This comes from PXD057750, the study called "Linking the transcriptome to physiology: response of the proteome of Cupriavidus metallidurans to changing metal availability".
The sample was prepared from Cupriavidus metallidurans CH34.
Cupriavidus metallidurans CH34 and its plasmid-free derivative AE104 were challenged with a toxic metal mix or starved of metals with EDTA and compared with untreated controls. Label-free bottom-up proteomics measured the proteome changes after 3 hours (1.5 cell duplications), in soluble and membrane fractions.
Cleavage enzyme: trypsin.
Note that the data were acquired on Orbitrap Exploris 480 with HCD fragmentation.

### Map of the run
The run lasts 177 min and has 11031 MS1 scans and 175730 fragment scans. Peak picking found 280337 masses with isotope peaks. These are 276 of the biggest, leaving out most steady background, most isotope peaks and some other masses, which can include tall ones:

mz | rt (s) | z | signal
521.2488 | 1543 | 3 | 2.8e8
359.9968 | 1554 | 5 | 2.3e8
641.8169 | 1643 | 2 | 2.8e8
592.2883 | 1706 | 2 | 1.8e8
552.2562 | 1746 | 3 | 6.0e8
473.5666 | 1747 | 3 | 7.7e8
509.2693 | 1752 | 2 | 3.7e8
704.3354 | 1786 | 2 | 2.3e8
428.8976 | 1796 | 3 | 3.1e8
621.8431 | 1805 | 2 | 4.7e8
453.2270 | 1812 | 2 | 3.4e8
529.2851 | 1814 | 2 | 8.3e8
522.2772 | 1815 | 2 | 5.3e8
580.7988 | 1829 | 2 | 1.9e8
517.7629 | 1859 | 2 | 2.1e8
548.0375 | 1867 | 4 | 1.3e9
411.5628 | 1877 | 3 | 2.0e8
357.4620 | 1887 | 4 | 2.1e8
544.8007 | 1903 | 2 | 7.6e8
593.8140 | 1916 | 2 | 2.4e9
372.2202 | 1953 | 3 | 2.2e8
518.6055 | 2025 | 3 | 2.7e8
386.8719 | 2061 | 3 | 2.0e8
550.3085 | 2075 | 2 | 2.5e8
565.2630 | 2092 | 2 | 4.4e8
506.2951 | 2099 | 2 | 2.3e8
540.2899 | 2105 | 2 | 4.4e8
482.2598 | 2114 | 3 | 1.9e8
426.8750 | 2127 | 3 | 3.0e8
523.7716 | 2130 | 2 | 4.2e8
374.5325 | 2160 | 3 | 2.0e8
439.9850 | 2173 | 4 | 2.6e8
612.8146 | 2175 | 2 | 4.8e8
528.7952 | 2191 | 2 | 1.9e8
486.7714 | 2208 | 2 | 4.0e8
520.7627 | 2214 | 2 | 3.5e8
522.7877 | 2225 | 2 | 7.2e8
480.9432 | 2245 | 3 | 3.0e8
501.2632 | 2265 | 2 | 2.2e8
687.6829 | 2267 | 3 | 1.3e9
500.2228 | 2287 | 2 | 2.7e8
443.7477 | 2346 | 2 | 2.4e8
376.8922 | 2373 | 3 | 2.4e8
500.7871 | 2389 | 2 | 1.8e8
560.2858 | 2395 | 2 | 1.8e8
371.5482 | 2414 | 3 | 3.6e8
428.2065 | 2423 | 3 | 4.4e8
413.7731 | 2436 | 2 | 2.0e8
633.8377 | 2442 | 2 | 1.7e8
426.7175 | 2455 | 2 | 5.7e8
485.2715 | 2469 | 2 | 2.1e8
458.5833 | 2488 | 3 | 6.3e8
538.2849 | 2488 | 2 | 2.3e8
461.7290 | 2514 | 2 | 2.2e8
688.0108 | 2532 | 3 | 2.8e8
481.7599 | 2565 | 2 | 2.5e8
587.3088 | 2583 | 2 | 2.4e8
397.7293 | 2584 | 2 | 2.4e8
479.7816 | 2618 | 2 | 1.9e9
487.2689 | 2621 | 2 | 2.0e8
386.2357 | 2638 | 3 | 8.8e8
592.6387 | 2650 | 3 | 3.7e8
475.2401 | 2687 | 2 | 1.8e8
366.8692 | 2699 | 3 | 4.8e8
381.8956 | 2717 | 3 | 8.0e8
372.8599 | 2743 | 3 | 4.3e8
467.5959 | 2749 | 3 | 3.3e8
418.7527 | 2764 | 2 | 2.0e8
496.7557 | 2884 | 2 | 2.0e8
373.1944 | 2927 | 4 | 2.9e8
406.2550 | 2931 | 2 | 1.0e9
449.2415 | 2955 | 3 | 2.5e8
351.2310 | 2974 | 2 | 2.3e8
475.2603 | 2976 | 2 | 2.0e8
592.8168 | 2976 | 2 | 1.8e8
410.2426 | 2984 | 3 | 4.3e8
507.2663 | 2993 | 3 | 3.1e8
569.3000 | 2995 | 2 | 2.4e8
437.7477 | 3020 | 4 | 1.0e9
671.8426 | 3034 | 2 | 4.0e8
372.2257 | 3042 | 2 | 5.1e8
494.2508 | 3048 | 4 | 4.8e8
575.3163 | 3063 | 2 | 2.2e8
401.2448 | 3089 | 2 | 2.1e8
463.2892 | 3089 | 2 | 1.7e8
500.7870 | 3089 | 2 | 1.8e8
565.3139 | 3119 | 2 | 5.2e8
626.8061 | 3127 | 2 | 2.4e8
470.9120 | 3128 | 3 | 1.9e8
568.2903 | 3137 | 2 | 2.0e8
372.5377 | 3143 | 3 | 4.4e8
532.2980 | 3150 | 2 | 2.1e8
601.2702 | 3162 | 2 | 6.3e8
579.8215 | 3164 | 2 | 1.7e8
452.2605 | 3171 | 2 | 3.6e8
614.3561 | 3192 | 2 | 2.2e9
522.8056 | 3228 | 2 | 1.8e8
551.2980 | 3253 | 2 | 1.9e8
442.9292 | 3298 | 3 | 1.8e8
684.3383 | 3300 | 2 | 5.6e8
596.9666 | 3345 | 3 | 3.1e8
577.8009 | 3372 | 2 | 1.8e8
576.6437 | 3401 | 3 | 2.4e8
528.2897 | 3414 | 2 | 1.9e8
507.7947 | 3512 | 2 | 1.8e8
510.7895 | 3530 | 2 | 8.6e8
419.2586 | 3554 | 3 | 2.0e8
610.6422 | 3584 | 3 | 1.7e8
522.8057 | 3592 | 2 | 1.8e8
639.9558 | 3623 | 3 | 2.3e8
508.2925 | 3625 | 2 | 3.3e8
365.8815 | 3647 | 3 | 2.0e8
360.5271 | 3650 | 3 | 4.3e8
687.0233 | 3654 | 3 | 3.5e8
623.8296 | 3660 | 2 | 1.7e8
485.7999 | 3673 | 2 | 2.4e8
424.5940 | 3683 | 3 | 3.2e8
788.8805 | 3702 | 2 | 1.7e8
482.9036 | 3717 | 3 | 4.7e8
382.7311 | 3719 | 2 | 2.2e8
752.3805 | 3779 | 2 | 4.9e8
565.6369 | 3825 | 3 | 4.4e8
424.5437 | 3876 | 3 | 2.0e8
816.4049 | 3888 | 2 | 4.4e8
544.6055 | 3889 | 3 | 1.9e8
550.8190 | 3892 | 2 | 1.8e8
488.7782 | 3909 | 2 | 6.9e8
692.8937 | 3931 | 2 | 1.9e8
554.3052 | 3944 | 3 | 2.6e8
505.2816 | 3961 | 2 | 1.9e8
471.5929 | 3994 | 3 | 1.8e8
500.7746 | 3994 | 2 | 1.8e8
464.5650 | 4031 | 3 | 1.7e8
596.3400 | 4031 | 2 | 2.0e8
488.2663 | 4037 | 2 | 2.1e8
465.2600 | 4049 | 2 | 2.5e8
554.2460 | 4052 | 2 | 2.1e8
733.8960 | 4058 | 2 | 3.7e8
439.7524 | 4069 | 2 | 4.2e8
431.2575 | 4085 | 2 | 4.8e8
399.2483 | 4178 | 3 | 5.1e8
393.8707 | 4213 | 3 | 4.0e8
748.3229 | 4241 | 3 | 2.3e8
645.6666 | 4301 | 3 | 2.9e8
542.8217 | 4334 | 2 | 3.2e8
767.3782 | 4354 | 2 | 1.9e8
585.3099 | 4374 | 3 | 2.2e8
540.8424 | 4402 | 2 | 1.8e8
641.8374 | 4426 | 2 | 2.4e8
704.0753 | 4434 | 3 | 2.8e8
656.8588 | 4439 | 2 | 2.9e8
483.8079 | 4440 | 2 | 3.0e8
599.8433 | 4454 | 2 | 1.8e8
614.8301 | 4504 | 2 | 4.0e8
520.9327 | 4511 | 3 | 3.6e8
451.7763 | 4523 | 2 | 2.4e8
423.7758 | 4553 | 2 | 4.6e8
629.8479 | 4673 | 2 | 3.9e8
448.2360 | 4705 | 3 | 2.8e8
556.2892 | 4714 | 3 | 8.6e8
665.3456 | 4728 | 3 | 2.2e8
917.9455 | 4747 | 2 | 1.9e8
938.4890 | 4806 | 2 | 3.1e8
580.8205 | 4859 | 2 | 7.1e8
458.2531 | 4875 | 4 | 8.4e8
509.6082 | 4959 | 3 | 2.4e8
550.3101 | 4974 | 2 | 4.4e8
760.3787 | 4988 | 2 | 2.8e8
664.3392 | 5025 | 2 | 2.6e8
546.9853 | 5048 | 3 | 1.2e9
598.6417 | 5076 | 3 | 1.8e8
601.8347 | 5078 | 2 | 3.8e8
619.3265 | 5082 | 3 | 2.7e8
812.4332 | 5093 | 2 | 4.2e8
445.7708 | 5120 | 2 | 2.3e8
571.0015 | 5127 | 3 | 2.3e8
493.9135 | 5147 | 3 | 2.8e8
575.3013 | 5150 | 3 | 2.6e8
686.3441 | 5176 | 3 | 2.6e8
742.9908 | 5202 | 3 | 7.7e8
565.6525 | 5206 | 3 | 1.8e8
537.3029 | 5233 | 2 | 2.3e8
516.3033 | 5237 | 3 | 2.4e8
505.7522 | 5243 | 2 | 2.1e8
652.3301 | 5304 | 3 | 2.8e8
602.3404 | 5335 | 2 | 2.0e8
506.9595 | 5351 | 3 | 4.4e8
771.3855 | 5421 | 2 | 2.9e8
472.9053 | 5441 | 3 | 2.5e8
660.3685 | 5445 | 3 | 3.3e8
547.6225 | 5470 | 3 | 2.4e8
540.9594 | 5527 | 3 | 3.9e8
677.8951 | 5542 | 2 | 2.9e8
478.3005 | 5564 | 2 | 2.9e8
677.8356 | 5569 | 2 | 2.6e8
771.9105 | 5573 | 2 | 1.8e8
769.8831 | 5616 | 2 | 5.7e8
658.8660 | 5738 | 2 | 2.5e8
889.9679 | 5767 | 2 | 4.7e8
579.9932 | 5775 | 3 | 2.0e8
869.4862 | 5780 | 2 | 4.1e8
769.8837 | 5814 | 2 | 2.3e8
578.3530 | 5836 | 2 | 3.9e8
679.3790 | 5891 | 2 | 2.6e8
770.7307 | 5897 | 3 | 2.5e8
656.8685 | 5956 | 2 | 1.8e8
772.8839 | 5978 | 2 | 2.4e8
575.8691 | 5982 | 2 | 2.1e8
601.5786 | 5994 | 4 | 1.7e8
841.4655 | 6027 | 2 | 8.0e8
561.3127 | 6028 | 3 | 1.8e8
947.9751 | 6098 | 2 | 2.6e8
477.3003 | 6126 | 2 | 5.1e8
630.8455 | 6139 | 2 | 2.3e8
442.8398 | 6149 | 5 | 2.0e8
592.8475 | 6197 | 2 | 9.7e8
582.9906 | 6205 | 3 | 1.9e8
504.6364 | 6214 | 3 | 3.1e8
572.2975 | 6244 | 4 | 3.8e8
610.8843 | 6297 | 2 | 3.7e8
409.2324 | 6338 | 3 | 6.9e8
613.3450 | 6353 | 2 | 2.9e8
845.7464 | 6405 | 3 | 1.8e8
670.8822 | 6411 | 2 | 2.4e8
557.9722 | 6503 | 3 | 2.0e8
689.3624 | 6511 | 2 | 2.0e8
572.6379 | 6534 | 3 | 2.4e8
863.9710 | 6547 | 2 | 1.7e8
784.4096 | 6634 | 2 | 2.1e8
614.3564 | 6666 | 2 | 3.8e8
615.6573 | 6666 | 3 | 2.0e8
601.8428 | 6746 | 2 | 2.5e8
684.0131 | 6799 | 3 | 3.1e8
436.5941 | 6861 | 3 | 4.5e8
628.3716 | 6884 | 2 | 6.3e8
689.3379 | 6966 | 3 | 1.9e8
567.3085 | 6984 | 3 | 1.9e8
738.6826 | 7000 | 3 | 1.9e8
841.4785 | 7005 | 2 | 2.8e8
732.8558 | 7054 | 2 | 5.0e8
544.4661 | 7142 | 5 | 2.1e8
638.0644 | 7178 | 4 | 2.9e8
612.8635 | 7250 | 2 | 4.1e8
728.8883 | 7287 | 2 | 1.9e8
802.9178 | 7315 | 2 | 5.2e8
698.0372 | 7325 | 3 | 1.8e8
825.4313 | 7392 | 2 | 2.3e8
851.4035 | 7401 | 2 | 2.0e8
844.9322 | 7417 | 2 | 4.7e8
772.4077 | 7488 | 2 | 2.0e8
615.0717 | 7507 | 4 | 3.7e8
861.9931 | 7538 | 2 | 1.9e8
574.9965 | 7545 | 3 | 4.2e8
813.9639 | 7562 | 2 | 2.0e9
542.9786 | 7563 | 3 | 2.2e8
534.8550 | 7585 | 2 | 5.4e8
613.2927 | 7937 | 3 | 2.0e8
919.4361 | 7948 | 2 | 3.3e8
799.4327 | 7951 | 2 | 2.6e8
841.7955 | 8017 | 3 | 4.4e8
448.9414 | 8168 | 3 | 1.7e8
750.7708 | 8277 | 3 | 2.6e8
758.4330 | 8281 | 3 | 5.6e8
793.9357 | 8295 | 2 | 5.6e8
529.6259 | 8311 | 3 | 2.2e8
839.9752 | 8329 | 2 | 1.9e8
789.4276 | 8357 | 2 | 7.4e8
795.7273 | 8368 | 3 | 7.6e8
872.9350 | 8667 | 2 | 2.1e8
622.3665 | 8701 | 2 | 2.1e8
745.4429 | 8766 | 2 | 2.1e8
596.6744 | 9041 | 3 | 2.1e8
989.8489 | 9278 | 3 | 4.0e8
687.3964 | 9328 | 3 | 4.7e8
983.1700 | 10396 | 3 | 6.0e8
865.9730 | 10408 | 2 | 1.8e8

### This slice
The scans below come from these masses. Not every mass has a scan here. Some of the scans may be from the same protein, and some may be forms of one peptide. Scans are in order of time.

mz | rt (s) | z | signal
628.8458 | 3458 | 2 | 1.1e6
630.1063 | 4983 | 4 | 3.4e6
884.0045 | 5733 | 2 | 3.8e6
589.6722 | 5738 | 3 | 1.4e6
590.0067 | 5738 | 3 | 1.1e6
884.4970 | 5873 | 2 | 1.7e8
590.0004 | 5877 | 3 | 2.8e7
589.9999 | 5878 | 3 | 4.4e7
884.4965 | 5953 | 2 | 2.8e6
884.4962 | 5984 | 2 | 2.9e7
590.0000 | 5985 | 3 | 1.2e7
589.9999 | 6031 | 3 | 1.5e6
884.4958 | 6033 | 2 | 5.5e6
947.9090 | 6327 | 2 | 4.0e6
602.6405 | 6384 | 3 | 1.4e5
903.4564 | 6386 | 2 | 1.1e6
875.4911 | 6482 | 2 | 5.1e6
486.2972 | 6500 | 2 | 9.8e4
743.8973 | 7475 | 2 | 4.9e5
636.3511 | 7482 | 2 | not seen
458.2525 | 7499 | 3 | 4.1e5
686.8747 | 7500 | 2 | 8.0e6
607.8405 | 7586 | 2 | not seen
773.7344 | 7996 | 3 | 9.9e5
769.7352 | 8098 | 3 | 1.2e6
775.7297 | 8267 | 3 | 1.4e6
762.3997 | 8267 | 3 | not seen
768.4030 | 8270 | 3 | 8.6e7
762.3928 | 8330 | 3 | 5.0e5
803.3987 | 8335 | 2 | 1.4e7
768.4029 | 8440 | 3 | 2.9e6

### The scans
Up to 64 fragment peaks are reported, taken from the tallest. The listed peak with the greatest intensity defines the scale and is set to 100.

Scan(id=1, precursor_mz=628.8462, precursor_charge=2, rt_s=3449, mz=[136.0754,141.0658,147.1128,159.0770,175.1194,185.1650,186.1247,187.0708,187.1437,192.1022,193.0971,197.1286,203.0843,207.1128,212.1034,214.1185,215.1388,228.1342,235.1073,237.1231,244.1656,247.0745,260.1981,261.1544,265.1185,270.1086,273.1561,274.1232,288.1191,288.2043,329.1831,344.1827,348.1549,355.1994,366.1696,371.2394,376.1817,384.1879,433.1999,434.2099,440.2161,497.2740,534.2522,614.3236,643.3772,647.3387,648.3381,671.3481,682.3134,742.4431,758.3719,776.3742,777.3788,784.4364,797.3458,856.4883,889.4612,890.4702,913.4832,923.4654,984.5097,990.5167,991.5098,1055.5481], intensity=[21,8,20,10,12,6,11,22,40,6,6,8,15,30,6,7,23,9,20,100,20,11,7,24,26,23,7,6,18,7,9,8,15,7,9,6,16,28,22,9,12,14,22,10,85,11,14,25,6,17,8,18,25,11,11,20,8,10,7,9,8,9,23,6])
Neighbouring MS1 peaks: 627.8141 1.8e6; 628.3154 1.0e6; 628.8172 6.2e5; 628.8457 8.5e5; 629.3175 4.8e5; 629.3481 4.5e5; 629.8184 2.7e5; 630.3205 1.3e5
Suggested sequence: GETLNVPSAQIK [99%]
Source protein: Small ribosomal subunit protein uS4 (rpsD, Q1LI62)
Peaks accounted for:
147.1128: y1+
159.0770: a2+
187.0708: b2+
260.1981: y2+
270.1086: b3-H2O+
288.1191: b3+
329.1831: internal-TLN
344.1827: internal-ETL
355.1994: internal-VPSA
384.1879: internal-PSAQ
497.2740: internal-PSAQI
643.3772: y6+
742.4431: y7+
856.4883: y8+

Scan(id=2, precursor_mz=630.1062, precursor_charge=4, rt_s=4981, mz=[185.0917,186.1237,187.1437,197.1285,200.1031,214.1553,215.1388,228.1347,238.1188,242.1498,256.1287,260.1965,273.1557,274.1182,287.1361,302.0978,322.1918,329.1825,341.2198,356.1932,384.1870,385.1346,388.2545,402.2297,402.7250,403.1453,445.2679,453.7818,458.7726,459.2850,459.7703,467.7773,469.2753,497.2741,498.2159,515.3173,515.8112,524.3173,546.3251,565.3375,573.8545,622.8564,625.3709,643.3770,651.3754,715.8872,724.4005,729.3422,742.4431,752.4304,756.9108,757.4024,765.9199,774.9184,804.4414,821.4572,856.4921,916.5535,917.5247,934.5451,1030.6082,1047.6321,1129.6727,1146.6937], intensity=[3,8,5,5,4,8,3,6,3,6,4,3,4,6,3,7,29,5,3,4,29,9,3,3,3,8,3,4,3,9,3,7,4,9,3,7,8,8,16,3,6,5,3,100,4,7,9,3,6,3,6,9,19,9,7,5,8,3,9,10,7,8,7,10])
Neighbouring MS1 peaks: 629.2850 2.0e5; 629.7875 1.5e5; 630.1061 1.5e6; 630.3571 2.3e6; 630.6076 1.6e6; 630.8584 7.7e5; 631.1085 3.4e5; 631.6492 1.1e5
Against scan 1, the neutral mass is about 1260.72 Da heavier. The peaks in common include that scan's y2+, y6+, y7+ and y8+.
Suggested sequence: QLVSHK[Carboxymethyl]AILVNGETLNVPSAQIK [70%]; else none of these [30%]
Source protein: Small ribosomal subunit protein uS4 (rpsD, Q1LI62), if the peptide is right
Peaks accounted for:
185.0917: internal-PS
187.1437: internal-TL-CO
197.1285: internal-VP
200.1031: internal-AQ
214.1553: a2+
215.1388: internal-TL
228.1347: internal-LN
238.1188: internal-PSA-H2O
242.1498: b2+
256.1287: internal-PSA
260.1965: y2+
287.1361: internal-SAQ
322.1918: y6++
329.1825: internal-TLN
341.2198: b3+
384.1870: internal-PSAQ
388.2545: y3+
402.7250: b7-H2O++
459.2850: y4+
497.2741: internal-PSAQI
515.8112: b9-H2O++
546.3251: y5+
565.3375: b10-H2O++
622.8564: b11-NH3++
625.3709: y6-H2O+
643.3770: y6+
715.8872: b13-NH3++
724.4005: b13++
742.4431: y7+
765.9199: b14-H2O++
774.9184: b14++
804.4414: b7-H2O+
856.4921: y8+
917.5247: b8-H2O+
1030.6082: b9-H2O+
1129.6727: b10-H2O+

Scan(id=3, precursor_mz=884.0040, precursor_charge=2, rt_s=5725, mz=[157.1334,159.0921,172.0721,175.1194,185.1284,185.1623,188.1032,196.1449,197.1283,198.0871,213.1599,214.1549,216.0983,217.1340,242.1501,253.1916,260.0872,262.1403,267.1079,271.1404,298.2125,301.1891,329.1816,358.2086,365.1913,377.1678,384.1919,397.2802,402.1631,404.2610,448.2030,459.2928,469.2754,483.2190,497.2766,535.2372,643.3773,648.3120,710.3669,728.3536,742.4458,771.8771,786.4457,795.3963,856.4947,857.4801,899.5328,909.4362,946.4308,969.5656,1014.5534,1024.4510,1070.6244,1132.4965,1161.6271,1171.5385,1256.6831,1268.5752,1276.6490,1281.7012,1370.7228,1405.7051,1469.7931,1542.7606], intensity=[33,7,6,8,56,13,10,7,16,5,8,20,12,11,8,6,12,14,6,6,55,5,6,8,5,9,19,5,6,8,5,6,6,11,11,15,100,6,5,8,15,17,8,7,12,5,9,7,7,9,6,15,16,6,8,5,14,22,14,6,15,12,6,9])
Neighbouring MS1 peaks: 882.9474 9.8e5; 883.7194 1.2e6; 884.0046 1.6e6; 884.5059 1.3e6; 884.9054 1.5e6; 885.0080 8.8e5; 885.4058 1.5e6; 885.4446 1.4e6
Against scan 1, this peptide measures about 510.32 Da heavier. The peaks in common include scan 1's y6+, y7+ and y8+.
Suggested sequence: AILVNGETLNVPSAQIK [99%]
Source protein: Small ribosomal subunit protein uS4 (rpsD, Q1LI62)
Peaks accounted for:
157.1334: a2+
172.0721: internal-NG
185.1284: b2+
197.1283: internal-VP
213.1599: internal-LV
214.1549: internal-QI-CO
242.1501: internal-QI
271.1404: internal-VNG
298.2125: b3+
329.1816: internal-TLN
397.2802: b4+
402.1631: internal-NGET
459.2928: y4+
643.3773: y6+
742.4458: y7+
856.4947: y8+
969.5656: y9+
1070.6244: y10+
1256.6831: y12+
1370.7228: y13+
1469.7931: y14+

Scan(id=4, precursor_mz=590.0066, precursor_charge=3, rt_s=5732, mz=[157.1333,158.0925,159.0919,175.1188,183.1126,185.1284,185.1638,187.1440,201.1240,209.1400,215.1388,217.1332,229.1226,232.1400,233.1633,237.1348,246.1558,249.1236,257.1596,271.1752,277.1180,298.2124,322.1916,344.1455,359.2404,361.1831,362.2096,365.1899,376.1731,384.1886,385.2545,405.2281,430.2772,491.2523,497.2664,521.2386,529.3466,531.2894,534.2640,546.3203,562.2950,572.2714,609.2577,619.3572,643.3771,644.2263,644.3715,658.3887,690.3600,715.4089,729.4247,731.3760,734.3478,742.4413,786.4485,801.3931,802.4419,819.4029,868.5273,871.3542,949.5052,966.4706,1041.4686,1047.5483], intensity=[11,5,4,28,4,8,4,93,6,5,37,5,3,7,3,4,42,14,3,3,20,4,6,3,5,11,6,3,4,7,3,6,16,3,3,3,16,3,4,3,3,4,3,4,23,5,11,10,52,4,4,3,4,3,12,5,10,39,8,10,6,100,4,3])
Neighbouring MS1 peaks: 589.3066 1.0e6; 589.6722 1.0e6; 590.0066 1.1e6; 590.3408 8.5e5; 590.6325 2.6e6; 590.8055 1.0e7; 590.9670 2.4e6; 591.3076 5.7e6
Suggested sequence: AILVNGETLNVPSAQIK picked at isotope +1 [45%]; else none of these [55%]
Source protein: Small ribosomal subunit protein uS4 (rpsD, Q1LI62), if the peptide is right
Peaks accounted for:
157.1333: a2+
185.1284: b2+
298.2124: b3+
322.1916: y6++
546.3203: y5+
643.3771: y6+
742.4413: y7+

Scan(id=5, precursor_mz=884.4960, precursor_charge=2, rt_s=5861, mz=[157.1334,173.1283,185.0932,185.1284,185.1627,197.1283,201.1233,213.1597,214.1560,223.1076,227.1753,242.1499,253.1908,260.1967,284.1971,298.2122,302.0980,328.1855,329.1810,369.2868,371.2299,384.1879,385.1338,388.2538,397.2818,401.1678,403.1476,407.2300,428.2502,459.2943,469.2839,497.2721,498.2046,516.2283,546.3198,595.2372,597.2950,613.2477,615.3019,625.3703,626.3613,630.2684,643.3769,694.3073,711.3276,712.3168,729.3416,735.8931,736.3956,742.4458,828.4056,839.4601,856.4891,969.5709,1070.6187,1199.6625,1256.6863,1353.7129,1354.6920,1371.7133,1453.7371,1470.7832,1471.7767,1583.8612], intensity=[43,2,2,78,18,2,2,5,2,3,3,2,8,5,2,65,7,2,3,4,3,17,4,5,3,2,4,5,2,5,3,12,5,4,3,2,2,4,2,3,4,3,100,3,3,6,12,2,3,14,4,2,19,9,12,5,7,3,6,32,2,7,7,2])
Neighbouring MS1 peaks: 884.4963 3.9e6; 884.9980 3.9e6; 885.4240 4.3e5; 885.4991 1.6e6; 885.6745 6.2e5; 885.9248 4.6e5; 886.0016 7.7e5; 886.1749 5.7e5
Against scan 3, this peptide measures about 0.98 Da heavier. Recurring here: scan 3's b4+, y4+, y6+, y7+, y8+, y9+, y10+ and y12+. Moved by the same mass: that scan's y13+ to 1371.7133, y14+ to 1470.7832.
Suggested sequence: AILVN[Deamidated]GETLNVPSAQIK [99%]
Source protein: Small ribosomal subunit protein uS4 (rpsD, Q1LI62)
Peaks accounted for:
157.1334: a2+
185.0932: internal-PS
185.1284: b2+
185.1627: internal-LV-CO
197.1283: internal-VP
213.1597: internal-LV
214.1560: internal-QI-CO
227.1753: internal-IL
242.1499: internal-QI
260.1967: y2+
298.2122: b3+
302.0980: internal-N[Deamidated]GE
328.1855: internal-LVN[Deamidated]
329.1810: internal-TLN
369.2868: a4+
371.2299: y3-NH3+
384.1879: internal-PSAQ
388.2538: y3+
397.2818: b4+
401.1678: internal-VN[Deamidated]GE
403.1476: internal-N[Deamidated]GET
428.2502: internal-TLNV
459.2943: y4+
497.2721: internal-PSAQI
546.3198: y5+
625.3703: y6-H2O+
643.3769: y6+
735.8931: y14++
736.3956: y14++ isotope
742.4458: y7+
839.4601: y8-NH3+
856.4891: y8+
969.5709: y9+
1070.6187: y10+
1199.6625: y11+
1256.6863: y12+
1354.6920: y13-NH3+
1371.7133: y13+
1470.7832: y14+
1471.7767: y14+ isotope
1583.8612: y15+

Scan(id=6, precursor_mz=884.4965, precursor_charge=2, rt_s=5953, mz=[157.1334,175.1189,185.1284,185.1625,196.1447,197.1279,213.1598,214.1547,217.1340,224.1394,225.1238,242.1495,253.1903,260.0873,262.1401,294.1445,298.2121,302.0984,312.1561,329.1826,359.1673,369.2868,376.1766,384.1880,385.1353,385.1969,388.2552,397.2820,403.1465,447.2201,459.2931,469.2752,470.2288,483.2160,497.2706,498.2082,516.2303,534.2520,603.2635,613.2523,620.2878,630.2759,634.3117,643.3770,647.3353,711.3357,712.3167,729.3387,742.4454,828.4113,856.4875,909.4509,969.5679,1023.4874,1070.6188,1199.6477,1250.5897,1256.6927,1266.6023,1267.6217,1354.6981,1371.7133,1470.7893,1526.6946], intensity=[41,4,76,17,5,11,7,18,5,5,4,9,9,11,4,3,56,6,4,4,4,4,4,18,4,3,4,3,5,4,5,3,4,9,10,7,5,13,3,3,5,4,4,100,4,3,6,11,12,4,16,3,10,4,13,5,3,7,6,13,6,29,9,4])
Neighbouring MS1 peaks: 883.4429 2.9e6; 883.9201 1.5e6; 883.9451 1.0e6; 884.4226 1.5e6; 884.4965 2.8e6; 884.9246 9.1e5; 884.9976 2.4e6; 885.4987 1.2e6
Same precursor as scan 5, but 2 min later. The peaks in common include scan 5's y6+, y7+, y8+, y9+, y10+, y12+, y13+ and y14+.
Suggested sequence: AILVN[Deamidated]GETLNVPSAQIK [90%]
Source protein: Small ribosomal subunit protein uS4 (rpsD, Q1LI62)
Peaks accounted for:
157.1334: a2+
185.1284: b2+
197.1279: internal-VP
213.1598: internal-LV
214.1547: internal-QI-CO
242.1495: internal-QI
298.2121: b3+
302.0984: internal-N[Deamidated]GE
329.1826: internal-TLN
369.2868: a4+
384.1880: internal-PSAQ
388.2552: y3+
397.2820: b4+
403.1465: internal-N[Deamidated]GET
459.2931: y4+
497.2706: internal-PSAQI
643.3770: y6+
742.4454: y7+
856.4875: y8+
969.5679: y9+
1070.6188: y10+
1256.6927: y12+
1371.7133: y13+
1470.7893: y14+

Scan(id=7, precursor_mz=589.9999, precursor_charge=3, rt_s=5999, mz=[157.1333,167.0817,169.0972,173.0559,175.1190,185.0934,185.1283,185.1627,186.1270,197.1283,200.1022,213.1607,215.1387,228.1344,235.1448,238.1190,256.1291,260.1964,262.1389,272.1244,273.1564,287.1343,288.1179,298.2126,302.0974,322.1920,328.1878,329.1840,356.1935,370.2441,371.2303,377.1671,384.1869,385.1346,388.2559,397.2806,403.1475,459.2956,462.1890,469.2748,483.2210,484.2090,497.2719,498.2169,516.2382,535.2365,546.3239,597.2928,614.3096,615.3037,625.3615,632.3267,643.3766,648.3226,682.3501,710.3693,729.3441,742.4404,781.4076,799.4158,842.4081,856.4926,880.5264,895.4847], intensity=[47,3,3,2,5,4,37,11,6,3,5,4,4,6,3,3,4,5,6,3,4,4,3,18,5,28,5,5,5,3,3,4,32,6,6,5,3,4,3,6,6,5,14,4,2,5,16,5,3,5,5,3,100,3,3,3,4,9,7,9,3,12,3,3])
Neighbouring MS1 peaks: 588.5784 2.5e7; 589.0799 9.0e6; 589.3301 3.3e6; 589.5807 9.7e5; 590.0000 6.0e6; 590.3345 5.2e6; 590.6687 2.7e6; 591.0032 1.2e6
The same neutral mass as scan 5, at another charge, but 2 min later. The peaks in common include scan 5's b4+, y2+, y3+, y4+, y5+, y6+, y7+ and y8+.
Suggested sequence: AILVN[Deamidated]GETLNVPSAQIK [95%]
Source protein: Small ribosomal subunit protein uS4 (rpsD, Q1LI62)
Peaks accounted for:
157.1333: a2+
167.0817: internal-PS-H2O
173.0559: internal-N[Deamidated]G
185.0934: internal-PS
185.1283: b2+
185.1627: internal-LV-CO
197.1283: internal-VP
200.1022: internal-AQ
213.1607: internal-LV
215.1387: internal-TL
228.1344: internal-LN
238.1190: internal-PSA-H2O
256.1291: internal-PSA
260.1964: y2+
272.1244: internal-VN[Deamidated]G
287.1343: internal-SAQ
288.1179: internal-GET
298.2126: b3+
302.0974: internal-N[Deamidated]GE
322.1920: y6++
328.1878: internal-LVN[Deamidated]
329.1840: internal-TLN
370.2441: y3-H2O+
371.2303: y3-NH3+
384.1869: internal-PSAQ
388.2559: y3+
397.2806: b4+
403.1475: internal-N[Deamidated]GET
459.2956: y4+
497.2719: internal-PSAQI
546.3239: y5+
625.3615: y6-H2O+
643.3766: y6+
742.4404: y7+
781.4076: b8-H2O+
799.4158: b8+
856.4926: y8+
895.4847: b9-NH3+

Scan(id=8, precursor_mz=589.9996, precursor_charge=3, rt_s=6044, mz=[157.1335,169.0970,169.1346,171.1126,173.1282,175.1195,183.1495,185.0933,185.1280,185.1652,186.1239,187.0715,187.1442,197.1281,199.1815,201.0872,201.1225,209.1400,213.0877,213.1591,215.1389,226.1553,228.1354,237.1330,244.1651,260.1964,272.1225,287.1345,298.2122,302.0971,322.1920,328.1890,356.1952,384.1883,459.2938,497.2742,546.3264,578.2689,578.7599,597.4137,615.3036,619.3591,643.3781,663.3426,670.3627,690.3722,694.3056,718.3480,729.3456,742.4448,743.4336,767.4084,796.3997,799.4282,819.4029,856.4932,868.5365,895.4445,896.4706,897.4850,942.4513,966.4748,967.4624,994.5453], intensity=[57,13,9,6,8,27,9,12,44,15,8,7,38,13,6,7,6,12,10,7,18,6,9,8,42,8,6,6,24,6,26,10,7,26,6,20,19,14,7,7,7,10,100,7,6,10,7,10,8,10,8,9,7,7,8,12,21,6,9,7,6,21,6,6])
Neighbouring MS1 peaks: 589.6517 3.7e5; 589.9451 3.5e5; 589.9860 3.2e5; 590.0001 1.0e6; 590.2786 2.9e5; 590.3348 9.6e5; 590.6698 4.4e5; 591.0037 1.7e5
The same neutral mass as scan 5, in a different charge state, but 3 min later. The peaks in common include that scan's b2+, b3+, y2+, y4+, y5+, y6+, y7+ and y8+.
Suggested sequence: AILVN[Deamidated]GETLNVPSAQIK [90%]
Source protein: Small ribosomal subunit protein uS4 (rpsD, Q1LI62)
Peaks accounted for:
157.1335: a2+
185.1280: b2+
260.1964: y2+
272.1225: internal-VN[Deamidated]G
287.1345: internal-SAQ
298.2122: b3+
302.0971: internal-N[Deamidated]GE
322.1920: y6++
328.1890: internal-LVN[Deamidated]
384.1883: internal-PSAQ
459.2938: y4+
497.2742: internal-PSAQI
546.3264: y5+
643.3781: y6+
742.4448: y7+
799.4282: b8+
856.4932: y8+

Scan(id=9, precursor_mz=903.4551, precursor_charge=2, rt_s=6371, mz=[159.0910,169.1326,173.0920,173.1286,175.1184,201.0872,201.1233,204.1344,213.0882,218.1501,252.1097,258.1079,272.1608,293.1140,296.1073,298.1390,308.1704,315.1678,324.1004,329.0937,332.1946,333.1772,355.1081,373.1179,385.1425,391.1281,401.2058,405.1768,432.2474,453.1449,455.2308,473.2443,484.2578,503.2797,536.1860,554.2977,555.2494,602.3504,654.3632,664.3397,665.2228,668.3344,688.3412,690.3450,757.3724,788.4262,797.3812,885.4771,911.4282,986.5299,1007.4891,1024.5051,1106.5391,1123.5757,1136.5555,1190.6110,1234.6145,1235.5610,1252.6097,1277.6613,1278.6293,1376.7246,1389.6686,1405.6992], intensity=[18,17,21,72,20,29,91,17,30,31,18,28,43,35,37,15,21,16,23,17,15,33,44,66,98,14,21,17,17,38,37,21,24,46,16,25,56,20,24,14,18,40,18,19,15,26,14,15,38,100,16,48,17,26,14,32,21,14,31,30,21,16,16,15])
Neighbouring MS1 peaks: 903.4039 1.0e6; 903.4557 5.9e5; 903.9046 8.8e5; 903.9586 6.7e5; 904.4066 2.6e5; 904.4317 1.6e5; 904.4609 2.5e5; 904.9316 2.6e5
Suggested sequence: SLAEQSGFPTWVAVDAK [99%]
Source protein: Small ribosomal subunit protein uS4 (rpsD, Q1LI62)
Peaks accounted for:
159.0910: immonium W
173.1286: a2+
201.1233: b2+
218.1501: y2+
272.1608: b3+
315.1678: y3-H2O+
333.1772: y3+
401.2058: b4+
432.2474: y4+
484.2578: internal-PTWV
503.2797: y5+
602.3504: y6+
654.3632: internal-PTWVAV
788.4262: y7+
986.5299: y9+
1190.6110: y11+
1277.6613: y12+
1405.6992: y13+

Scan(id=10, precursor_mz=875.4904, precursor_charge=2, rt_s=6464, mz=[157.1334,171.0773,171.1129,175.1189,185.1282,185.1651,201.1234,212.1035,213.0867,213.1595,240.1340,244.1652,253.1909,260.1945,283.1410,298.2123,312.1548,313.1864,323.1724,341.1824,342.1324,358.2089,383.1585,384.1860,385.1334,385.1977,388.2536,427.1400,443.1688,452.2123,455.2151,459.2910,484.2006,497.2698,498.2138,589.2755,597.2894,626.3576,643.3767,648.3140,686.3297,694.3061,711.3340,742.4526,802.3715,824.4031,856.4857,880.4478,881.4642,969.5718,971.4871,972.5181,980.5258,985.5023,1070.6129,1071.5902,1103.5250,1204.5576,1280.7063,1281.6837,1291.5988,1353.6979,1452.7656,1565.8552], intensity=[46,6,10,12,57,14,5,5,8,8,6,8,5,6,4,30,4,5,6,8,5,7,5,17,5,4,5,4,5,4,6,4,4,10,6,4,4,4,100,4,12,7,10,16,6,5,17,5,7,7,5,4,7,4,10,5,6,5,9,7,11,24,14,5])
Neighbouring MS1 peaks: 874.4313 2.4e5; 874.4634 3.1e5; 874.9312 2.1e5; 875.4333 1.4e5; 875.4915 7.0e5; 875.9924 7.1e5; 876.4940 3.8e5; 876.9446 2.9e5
Relative to scan 3, this peptide measures about 17.03 Da lighter. The peaks in common include scan 3's b2+, b3+, y4+, y6+, y8+, y9+ and y10+. Shifted by that mass: that scan's y13+ to 1353.6979, y14+ to 1452.7656.
Suggested sequence: AILVN[Ammonia-loss]GETLNVPSAQIK [70%]; else none of these [30%]
Source protein: Small ribosomal subunit protein uS4 (rpsD, Q1LI62), if the peptide is right
Peaks accounted for:
157.1334: a2+
185.1282: b2+
185.1651: internal-LV-CO
213.1595: internal-LV
260.1945: y2+
298.2123: b3+
313.1864: internal-AQI
383.1585: internal-VN[Ammonia-loss]GE
384.1860: internal-PSAQ
385.1334: internal-N[Ammonia-loss]GET
388.2536: y3+
459.2910: y4+
497.2698: internal-PSAQI
643.3767: y6+
856.4857: y8+
969.5718: y9+
1070.6129: y10+
1353.6979: y13+
1452.7656: y14+
1565.8552: y15+

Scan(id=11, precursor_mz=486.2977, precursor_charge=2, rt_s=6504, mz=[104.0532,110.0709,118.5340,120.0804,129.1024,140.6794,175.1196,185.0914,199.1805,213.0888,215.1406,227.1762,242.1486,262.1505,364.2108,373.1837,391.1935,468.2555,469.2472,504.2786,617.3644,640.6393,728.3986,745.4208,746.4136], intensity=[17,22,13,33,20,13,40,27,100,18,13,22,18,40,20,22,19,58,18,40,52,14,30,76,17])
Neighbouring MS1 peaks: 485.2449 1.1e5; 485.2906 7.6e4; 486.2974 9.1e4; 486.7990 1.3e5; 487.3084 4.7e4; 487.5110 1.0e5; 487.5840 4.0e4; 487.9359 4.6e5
Suggested sequence: LLQLLESR [99%]
Source protein: Small ribosomal subunit protein uS4 (rpsD, Q1LI62)
Peaks accounted for:
175.1196: y1+
199.1805: a2+
227.1762: b2+
242.1486: internal-LQ
262.1505: y2+
364.2108: y6-H2O++
373.1837: y3-H2O+
391.1935: y3+
504.2786: y4+
617.3644: y5+
728.3986: y6-NH3+
745.4208: y6+

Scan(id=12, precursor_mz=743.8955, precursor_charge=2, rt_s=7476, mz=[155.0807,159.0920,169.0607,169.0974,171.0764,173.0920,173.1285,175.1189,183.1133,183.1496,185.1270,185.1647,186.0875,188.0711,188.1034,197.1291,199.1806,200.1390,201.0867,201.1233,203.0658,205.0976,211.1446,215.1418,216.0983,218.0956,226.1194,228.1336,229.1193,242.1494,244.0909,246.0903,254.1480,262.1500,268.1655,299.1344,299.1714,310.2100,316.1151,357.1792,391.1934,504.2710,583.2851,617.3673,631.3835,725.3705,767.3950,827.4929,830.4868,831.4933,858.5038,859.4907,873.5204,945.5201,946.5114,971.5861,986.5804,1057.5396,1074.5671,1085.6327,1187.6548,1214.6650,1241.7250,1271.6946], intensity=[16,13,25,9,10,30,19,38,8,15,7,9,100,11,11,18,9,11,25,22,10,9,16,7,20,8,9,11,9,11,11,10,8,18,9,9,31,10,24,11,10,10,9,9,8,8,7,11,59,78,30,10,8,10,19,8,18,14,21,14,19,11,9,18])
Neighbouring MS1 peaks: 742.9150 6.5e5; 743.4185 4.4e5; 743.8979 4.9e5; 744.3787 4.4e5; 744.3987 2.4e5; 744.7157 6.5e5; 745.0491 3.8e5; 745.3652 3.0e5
Against scan 11, this peptide measures about 515.20 Da heavier. Shared peaks include that scan's y1+, y2+, y3+, y4+ and y5+.
Suggested sequence: NTGENLLQLLESR [99%]
Source protein: Small ribosomal subunit protein uS4 (rpsD, Q1LI62)
Peaks accounted for:
175.1189: y1+
188.1034: a2+
216.0983: b2+
262.1500: y2+
391.1934: y3+
504.2710: y4+
617.3673: y5+
858.5038: y7+
971.5861: y8+
1085.6327: y9+
1214.6650: y10+
1271.6946: y11+

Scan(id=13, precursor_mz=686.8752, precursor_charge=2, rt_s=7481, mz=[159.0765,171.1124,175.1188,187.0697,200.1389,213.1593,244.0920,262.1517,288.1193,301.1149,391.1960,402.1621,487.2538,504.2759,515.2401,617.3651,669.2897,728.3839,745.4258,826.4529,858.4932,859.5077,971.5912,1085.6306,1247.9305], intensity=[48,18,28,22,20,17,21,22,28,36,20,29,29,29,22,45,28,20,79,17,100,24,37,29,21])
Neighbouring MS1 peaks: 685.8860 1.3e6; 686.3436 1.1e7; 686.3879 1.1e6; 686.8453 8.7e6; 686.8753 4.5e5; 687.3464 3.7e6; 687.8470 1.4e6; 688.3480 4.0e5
Against scan 12, the neutral mass is about 114.04 Da lighter. Shared peaks include scan 12's y1+, y2+, y3+, y4+, y5+, y7+, y8+ and y9+.
Suggested sequence: TGENLLQLLESR [99%]
Source protein: Small ribosomal subunit protein uS4 (rpsD, Q1LI62)
Peaks accounted for:
159.0765: b2+
175.1188: y1+
187.0697: internal-GE
244.0920: internal-EN
262.1517: y2+
288.1193: b3+
301.1149: internal-GEN
391.1960: y3+
402.1621: b4+
487.2538: y4-NH3+
504.2759: y4+
515.2401: b5+
617.3651: y5+
728.3839: y6-NH3+
745.4258: y6+
858.4932: y7+
971.5912: y8+
1085.6306: y9+

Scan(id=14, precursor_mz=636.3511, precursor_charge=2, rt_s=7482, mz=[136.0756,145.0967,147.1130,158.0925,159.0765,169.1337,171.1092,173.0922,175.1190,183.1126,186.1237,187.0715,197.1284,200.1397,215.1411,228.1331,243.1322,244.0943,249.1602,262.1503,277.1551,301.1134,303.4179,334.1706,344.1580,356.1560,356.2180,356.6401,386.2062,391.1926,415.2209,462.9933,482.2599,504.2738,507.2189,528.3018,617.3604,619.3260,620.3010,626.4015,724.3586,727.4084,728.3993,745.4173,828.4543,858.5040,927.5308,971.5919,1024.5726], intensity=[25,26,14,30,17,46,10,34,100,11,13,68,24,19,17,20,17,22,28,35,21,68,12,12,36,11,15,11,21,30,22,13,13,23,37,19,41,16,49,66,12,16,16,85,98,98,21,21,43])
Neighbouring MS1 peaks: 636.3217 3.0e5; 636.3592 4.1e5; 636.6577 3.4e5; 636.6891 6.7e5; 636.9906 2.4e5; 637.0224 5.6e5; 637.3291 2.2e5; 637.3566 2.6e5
Against scan 13, the neutral mass is about 101.05 Da lighter. The peaks in common include scan 13's y1+, y2+, y3+, y4+, y5+, y6+, y7+ and y8+. Moved by the same mass: that scan's b3+ to 187.0715 (b2+ here), b4+ to 301.1134 (b3+ here).
Suggested sequence: GENLLQLLESR [99%]
Source protein: Small ribosomal subunit protein uS4 (rpsD, Q1LI62)
Peaks accounted for:
158.0925: y1-NH3+
159.0765: a2+
175.1190: y1+
187.0715: b2+
200.1397: internal-NL-CO
228.1331: internal-NL
243.1322: internal-LE
244.0943: internal-EN
262.1503: y2+
301.1134: b3+
356.2180: internal-LLE
391.1926: y3+
504.2738: y4+
617.3604: y5+
727.4084: y6-H2O+
728.3993: y6-NH3+
745.4173: y6+
858.5040: y7+
971.5919: y8+

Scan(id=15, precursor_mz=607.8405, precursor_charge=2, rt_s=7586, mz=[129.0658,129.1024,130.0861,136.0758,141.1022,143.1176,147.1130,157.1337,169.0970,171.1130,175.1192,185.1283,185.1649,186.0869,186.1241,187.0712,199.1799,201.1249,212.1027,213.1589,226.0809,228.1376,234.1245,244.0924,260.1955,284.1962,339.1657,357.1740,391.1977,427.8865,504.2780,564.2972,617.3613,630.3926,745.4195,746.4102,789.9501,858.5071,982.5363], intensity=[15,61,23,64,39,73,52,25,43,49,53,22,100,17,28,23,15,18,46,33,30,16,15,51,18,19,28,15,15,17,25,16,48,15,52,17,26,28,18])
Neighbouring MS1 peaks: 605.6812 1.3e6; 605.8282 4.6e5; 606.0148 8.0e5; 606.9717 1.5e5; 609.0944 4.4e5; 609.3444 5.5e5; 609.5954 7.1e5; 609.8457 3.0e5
Against scan 14, the neutral mass is about 57.02 Da lighter. The peaks in common include that scan's y1+, y3+, y4+, y5+, y6+ and y7+. Moved by the same mass: scan 14's b3+ to 244.0924 (b2+ here).
Suggested sequence: ENLLQLLESR [99%]
Source protein: Small ribosomal subunit protein uS4 (rpsD, Q1LI62)
Peaks accounted for:
175.1192: y1+
226.0809: b2-H2O+
244.0924: b2+
339.1657: b3-H2O+
357.1740: b3+
391.1977: y3+
504.2780: y4+
617.3613: y5+
745.4195: y6+
858.5071: y7+

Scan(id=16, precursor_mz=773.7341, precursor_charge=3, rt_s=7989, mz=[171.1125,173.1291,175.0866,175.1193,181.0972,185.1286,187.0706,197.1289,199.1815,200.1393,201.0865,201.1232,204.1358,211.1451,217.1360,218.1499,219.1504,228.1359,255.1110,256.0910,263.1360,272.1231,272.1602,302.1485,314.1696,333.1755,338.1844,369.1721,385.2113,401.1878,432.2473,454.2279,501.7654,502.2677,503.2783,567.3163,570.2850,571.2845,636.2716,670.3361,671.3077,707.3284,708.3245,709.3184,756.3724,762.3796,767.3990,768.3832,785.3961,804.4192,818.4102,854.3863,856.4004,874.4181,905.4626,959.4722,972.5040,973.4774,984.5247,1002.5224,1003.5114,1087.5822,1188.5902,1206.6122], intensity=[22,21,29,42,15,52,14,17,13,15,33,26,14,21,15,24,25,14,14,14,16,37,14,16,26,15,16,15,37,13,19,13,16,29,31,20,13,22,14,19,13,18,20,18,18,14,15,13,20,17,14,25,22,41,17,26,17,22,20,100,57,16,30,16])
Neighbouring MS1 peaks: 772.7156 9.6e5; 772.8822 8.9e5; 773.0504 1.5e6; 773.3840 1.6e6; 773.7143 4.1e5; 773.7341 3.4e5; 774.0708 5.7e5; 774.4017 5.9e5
Relative to scan 9, the neutral mass is about 513.28 Da heavier. Recurring here: that scan's y2+, y3+, y4+ and y5+.
Suggested sequence: IAEALSLAEQSGFPTW[Oxidation]VAVDAK [75%]; else none of these [25%]
Source protein: Small ribosomal subunit protein uS4 (rpsD, Q1LI62), if the peptide is right
Peaks accounted for:
185.1286: b2+
200.1393: y2-H2O+
201.1232: y2-NH3+
218.1499: y2+
272.1231: internal-AEA
272.1602: internal-ALS
302.1485: internal-GFP
314.1696: b3+
333.1755: y3+
385.2113: b4+
432.2473: y4+
501.7654: y9++
503.2783: y5+
567.3163: b6-H2O+
571.2845: internal-PTW[Oxidation]VA
804.4192: y7+
905.4626: y8+
959.4722: y18-NH3++
984.5247: y9-H2O+
1002.5224: y9+
1003.5114: y19++
1188.5902: y11-H2O+
1206.6122: y11+

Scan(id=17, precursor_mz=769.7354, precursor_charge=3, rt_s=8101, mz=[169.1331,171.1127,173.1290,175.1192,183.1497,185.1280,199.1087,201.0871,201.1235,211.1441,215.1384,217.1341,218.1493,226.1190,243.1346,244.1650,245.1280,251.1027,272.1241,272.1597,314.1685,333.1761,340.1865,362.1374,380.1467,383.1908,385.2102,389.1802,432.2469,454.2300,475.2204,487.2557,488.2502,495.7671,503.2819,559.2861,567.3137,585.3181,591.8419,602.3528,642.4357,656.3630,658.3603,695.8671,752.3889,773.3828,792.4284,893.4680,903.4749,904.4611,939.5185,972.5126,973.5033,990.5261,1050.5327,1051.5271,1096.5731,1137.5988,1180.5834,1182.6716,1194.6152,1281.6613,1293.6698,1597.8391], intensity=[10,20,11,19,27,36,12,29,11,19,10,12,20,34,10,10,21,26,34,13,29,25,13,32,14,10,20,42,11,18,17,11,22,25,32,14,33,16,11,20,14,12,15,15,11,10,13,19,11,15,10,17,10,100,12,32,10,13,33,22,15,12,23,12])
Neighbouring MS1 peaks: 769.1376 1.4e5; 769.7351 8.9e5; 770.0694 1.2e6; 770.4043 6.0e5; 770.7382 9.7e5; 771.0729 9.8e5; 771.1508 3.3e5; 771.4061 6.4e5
Relative to scan 9, this peptide measures about 501.29 Da heavier. Shared peaks include scan 9's y2+, y3+, y4+, y5+ and y6+.
Suggested sequence: IAEALSLAEQSGFPTW[Trp->Kynurenin]VAVDAK [90%]
Source protein: Small ribosomal subunit protein uS4 (rpsD, Q1LI62)
Peaks accounted for:
185.1280: b2+
201.1235: y2-NH3+
218.1493: y2+
272.1241: internal-AEA
272.1597: internal-ALS
314.1685: b3+
333.1761: y3+
385.2102: b4+
389.1802: internal-PTW[Trp->Kynurenin]
432.2469: y4+
487.2557: y9-NH3++
488.2502: internal-PTW[Trp->Kynurenin]V
495.7671: y9++
503.2819: y5+
559.2861: internal-PTW[Trp->Kynurenin]VA
567.3137: b6-H2O+
585.3181: b6+
602.3528: y6+
658.3603: internal-PTW[Trp->Kynurenin]VAV
792.4284: y7+
893.4680: y8+
972.5126: y9-H2O+
973.5033: y9-NH3+
990.5261: y9+
1096.5731: b11-NH3+
1137.5988: y10+
1194.6152: y11+
1281.6613: y12+

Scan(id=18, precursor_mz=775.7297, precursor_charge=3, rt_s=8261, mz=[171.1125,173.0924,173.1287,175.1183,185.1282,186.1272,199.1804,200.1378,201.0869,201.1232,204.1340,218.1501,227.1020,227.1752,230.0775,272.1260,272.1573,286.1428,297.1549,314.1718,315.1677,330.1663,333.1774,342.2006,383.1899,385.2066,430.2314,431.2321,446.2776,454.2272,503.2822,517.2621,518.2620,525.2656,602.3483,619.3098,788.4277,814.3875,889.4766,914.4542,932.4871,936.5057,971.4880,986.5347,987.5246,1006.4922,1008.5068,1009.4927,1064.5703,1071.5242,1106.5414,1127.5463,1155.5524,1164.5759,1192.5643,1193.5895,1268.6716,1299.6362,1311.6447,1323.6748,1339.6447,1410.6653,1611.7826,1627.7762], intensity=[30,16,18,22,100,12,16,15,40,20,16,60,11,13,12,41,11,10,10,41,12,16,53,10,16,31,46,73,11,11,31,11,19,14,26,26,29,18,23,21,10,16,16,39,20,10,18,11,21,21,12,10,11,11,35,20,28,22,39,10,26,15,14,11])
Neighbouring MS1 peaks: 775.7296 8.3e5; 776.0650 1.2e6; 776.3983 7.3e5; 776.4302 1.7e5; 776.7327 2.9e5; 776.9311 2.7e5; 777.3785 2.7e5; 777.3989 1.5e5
Relative to scan 17, the neutral mass is about 17.98 Da heavier. Recurring here: that scan's b2+, b3+, b4+, y2+, y3+, y5+ and y6+.
Suggested sequence: IAEALSLAEQSGFPTWVAVDAK with a sodium ion in place of a proton (+21.982 Da) (unlocalised) [90%]
Source protein: Small ribosomal subunit protein uS4 (rpsD, Q1LI62)
Peaks accounted for:
171.1125: internal-VA
173.0924: internal-AE-CO
185.1282: b2+
200.1378: y2-H2O+
201.0869: internal-AE
201.1232: y2-NH3+
218.1501: y2+
272.1260: internal-AEA
314.1718: b3+
315.1677: y3-H2O+
333.1774: y3+
385.2066: b4+
503.2822: y5+
602.3483: y6+
788.4277: y7+
814.3875: y15++
889.4766: y8+
914.4542: y17++
986.5347: y9+
1006.4922: y19++
1106.5414: y21++
1192.5643: b12+
1339.6447: b13+
1627.7762: y15+

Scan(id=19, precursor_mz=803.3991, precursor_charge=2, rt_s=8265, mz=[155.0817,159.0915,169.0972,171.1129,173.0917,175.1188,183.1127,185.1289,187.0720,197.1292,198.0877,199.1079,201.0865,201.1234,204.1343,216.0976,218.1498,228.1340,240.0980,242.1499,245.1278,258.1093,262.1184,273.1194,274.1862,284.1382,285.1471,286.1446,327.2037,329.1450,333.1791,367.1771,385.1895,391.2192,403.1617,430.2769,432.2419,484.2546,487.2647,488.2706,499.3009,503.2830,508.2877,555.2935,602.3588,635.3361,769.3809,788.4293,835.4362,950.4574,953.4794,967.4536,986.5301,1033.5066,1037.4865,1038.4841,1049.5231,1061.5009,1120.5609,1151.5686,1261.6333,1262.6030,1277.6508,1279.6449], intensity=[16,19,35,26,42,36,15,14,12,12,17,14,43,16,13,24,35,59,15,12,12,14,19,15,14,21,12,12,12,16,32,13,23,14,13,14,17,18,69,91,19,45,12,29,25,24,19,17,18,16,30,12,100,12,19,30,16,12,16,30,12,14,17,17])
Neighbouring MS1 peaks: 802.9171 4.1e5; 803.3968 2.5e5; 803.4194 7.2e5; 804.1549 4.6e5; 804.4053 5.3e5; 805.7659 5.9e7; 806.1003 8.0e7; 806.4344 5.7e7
Against scan 9, this peptide measures about 200.11 Da lighter. Shared peaks include scan 9's y2+, y3+, y4+, y5+, y7+, y9+ and y12+.
Suggested sequence: AEQSGFPTWVAVDAK [99%]
Source protein: Small ribosomal subunit protein uS4 (rpsD, Q1LI62)
Peaks accounted for:
159.0915: immonium W
173.0917: a2+
201.0865: b2+
201.1234: y2-NH3+
218.1498: y2+
273.1194: internal-QSG
329.1450: b3+
333.1791: y3+
367.1771: internal-PTW-H2O
385.1895: internal-PTW
432.2419: y4+
484.2546: internal-PTWV
503.2830: y5+
555.2935: internal-PTWVA
788.4293: y7+
986.5301: y9+
1277.6508: y12+

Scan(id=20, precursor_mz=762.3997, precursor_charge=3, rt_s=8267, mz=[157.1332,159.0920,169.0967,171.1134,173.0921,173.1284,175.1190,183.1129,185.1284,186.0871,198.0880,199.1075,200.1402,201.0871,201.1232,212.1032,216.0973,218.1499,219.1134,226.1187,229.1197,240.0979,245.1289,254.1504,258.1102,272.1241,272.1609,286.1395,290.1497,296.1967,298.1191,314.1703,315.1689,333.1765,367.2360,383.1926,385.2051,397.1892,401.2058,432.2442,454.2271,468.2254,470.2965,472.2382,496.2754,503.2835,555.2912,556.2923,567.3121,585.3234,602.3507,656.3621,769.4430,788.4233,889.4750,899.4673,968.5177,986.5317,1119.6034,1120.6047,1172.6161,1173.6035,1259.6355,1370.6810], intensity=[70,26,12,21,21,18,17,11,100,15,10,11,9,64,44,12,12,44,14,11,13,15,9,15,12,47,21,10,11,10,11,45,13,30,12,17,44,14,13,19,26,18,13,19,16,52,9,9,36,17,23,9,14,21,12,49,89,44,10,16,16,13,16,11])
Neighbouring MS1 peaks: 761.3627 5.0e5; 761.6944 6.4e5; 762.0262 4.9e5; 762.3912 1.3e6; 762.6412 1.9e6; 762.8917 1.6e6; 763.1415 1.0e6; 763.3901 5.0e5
Suggested sequence: none found

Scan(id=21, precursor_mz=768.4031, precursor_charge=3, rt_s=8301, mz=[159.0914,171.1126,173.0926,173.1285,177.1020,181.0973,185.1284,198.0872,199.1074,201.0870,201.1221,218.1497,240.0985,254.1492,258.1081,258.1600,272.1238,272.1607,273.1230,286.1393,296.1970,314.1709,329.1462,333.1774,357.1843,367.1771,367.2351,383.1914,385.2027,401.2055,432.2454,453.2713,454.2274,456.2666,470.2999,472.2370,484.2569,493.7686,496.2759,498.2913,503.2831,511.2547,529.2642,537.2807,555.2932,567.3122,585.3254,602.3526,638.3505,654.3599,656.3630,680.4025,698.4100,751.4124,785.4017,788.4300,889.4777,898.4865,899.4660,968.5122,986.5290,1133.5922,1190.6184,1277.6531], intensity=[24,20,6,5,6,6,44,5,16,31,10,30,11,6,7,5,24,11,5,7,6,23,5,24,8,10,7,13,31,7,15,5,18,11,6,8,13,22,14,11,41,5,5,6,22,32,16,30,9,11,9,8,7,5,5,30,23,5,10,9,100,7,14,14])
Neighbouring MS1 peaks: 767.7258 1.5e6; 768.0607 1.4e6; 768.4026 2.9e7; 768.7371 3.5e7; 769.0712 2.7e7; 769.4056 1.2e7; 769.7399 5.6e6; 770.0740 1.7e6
Against scan 17, the neutral mass is about 4.00 Da lighter. Recurring here: scan 17's b2+, b3+, b6+, y2+, y3+, y4+, y5+ and y6+. Shifted by that mass, divided by the ion's charge: that scan's y7+ to 788.4300, y8+ to 889.4777, y9+ to 986.5290, y9++ to 493.7686, y10+ to 1133.5922.
Suggested sequence: IAEALSLAEQSGFPTWVAVDAK [99%]
Source protein: Small ribosomal subunit protein uS4 (rpsD, Q1LI62)
Peaks accounted for:
159.0914: immonium W
171.1126: internal-VA
173.0926: internal-AE-CO
181.0973: internal-PT-H2O
185.1284: b2+
199.1074: internal-PT
201.0870: internal-AE
201.1221: y2-NH3+
218.1497: y2+
240.0985: internal-EQ-H2O
254.1492: internal-ALS-H2O
258.1081: internal-EQ
272.1238: internal-AEA
272.1607: internal-ALS
286.1393: internal-AVD
314.1709: b3+
329.1462: internal-AEQ
333.1774: y3+
401.2055: internal-EALS
432.2454: y4+
470.2999: a5+
484.2569: internal-PTWV
493.7686: y9++
498.2913: b5+
503.2831: y5+
555.2932: internal-PTWVA
585.3254: b6+
602.3526: y6+
654.3599: internal-PTWVAV
680.4025: b7-H2O+
698.4100: b7+
788.4300: y7+
889.4777: y8+
898.4865: b9+
968.5122: y9-H2O+
986.5290: y9+
1133.5922: y10+
1190.6184: y11+
1277.6531: y12+

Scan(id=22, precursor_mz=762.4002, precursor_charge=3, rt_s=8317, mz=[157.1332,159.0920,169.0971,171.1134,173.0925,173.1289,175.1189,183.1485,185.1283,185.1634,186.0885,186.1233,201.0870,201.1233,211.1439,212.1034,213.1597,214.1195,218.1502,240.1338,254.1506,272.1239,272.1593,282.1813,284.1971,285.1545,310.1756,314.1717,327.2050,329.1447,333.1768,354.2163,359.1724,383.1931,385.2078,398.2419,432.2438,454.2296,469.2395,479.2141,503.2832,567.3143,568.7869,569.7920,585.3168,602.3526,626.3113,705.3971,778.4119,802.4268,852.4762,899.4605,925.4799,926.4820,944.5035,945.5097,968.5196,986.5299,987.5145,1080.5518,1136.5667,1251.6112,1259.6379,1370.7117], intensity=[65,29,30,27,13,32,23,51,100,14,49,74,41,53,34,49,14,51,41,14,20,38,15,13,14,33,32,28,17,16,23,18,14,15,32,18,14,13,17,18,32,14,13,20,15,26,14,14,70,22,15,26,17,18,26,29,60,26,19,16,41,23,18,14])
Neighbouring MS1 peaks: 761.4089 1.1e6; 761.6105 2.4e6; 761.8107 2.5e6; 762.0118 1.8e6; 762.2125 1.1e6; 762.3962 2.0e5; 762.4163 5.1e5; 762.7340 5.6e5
Compared with scan 21, the neutral mass is about 18.01 Da lighter. The peaks in common include that scan's b2+, b3+, b6+, y2+, y3+, y4+, y5+ and y6+. Shifted by that mass: that scan's y9+ to 968.5196, y12+ to 1259.6379.
Suggested sequence: IAEALSLAEQSGFPT[Dehydrated]WVAVDAK [55%]; else IAEALSLAEQS[Dehydrated]GFPTWVAVDAK [25%]; else none of these [20%]
Source protein: Small ribosomal subunit protein uS4 (rpsD, Q1LI62), if the peptide is right
Fragments explained for the first candidate:
157.1332: a2+
159.0920: immonium W
185.1283: b2+
201.1233: y2-NH3+
218.1502: y2+
254.1506: internal-ALS-H2O
272.1239: internal-AEA
272.1593: internal-ALS
314.1717: b3+
329.1447: internal-AEQ
333.1768: y3+
385.2078: b4+
432.2438: y4+
503.2832: y5+
567.3143: b6-H2O+
585.3168: b6+
602.3526: y6+
968.5196: y9+
1259.6379: y12+

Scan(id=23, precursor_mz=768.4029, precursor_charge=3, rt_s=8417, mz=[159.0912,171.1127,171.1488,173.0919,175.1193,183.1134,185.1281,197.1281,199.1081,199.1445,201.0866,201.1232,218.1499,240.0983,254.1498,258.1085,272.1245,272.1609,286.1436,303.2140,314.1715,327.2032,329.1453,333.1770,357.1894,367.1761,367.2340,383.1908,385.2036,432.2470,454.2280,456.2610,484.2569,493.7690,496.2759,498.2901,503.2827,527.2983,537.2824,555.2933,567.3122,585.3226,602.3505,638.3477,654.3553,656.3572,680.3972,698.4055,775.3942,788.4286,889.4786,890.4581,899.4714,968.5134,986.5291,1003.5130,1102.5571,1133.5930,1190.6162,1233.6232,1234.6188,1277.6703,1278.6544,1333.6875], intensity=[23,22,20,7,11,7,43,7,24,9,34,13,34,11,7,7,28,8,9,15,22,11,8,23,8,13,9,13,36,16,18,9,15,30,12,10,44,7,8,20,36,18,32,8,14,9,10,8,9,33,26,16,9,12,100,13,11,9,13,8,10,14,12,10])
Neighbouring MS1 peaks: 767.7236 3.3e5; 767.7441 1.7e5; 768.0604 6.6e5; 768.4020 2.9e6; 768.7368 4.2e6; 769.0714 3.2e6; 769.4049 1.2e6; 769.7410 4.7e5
The same precursor as scan 21, but 2 min later. Shared peaks include scan 21's y5+, y6+, y7+, y8+, y9+, y9++, y10+ and y11+.
Suggested sequence: IAEALSLAEQSGFPTWVAVDAK [99%]
Source protein: Small ribosomal subunit protein uS4 (rpsD, Q1LI62)
Peaks accounted for:
159.0912: immonium W
171.1127: internal-VA
173.0919: internal-AE-CO
185.1281: b2+
199.1081: internal-PT
201.0866: internal-AE
201.1232: y2-NH3+
218.1499: y2+
240.0983: internal-EQ-H2O
254.1498: internal-ALS-H2O
258.1085: internal-EQ
272.1245: internal-AEA
272.1609: internal-ALS
314.1715: b3+
329.1453: internal-AEQ
333.1770: y3+
357.1894: internal-WVA
385.2036: b4+
432.2470: y4+
456.2610: internal-WVAV
484.2569: internal-PTWV
493.7690: y9++
498.2901: b5+
503.2827: y5+
555.2933: internal-PTWVA
585.3226: b6+
602.3505: y6+
680.3972: b7-H2O+
698.4055: b7+
788.4286: y7+
889.4786: y8+
968.5134: y9-H2O+
986.5291: y9+
1133.5930: y10+
1190.6162: y11+

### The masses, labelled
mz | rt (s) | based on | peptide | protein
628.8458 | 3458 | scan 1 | GETLNVPSAQIK | rpsD
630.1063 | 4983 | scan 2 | QLVSHK[Carboxymethyl]AILVNGETLNVPSAQIK (uncertain) | rpsD, if the peptide is right
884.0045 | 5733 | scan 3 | AILVNGETLNVPSAQIK | rpsD
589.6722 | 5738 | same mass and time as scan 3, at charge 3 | AILVNGETLNVPSAQIK | rpsD
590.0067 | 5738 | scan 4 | AILVNGETLNVPSAQIK picked at isotope +1 (only a guess) | rpsD, if the peptide is right
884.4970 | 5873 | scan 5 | AILVN[Deamidated]GETLNVPSAQIK | rpsD
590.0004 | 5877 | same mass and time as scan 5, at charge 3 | AILVN[Deamidated]GETLNVPSAQIK | rpsD
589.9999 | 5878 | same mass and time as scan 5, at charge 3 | AILVN[Deamidated]GETLNVPSAQIK | rpsD
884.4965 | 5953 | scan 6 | AILVN[Deamidated]GETLNVPSAQIK | rpsD
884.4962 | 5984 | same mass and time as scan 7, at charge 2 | AILVN[Deamidated]GETLNVPSAQIK | rpsD
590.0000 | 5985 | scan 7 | AILVN[Deamidated]GETLNVPSAQIK | rpsD
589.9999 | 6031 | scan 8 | AILVN[Deamidated]GETLNVPSAQIK | rpsD
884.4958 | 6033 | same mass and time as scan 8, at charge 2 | AILVN[Deamidated]GETLNVPSAQIK | rpsD
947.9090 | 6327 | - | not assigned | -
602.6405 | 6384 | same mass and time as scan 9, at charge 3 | SLAEQSGFPTWVAVDAK | rpsD
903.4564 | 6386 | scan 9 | SLAEQSGFPTWVAVDAK | rpsD
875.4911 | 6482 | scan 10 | AILVN[Ammonia-loss]GETLNVPSAQIK (uncertain) | rpsD, if the peptide is right
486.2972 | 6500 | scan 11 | LLQLLESR | rpsD
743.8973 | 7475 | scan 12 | NTGENLLQLLESR | rpsD
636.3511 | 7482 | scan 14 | GENLLQLLESR | rpsD
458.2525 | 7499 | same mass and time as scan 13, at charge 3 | TGENLLQLLESR | rpsD
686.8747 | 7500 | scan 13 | TGENLLQLLESR | rpsD
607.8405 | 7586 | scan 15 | ENLLQLLESR | rpsD
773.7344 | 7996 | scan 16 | IAEALSLAEQSGFPTW[Oxidation]VAVDAK (uncertain) | rpsD, if the peptide is right
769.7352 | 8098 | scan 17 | IAEALSLAEQSGFPTW[Trp->Kynurenin]VAVDAK | rpsD
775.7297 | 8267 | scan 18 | IAEALSLAEQSGFPTWVAVDAK with a sodium ion in place of a proton (+21.982 Da) (unlocalised) | rpsD
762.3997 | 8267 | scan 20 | not assigned | -
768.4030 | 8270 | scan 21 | IAEALSLAEQSGFPTWVAVDAK | rpsD
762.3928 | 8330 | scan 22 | IAEALSLAEQSGFPT[Dehydrated]WVAVDAK (uncertain) | rpsD, if the peptide is right
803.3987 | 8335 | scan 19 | AEQSGFPTWVAVDAK | rpsD
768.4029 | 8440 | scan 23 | IAEALSLAEQSGFPTWVAVDAK | rpsD

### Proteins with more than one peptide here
- Scans 1, 3, 5, 6, 7, 8, 9, 11, 12, 13, 14, 15, 17, 18, 19, 21 and 23: 10 peptides of Small ribosomal subunit protein uS4 (rpsD, Q1LI62). These scans cover residues 86-98, 123-139 and 156-177 of its 207 residues. Scans 2, 4, 10, 16 and 22 may belong here too.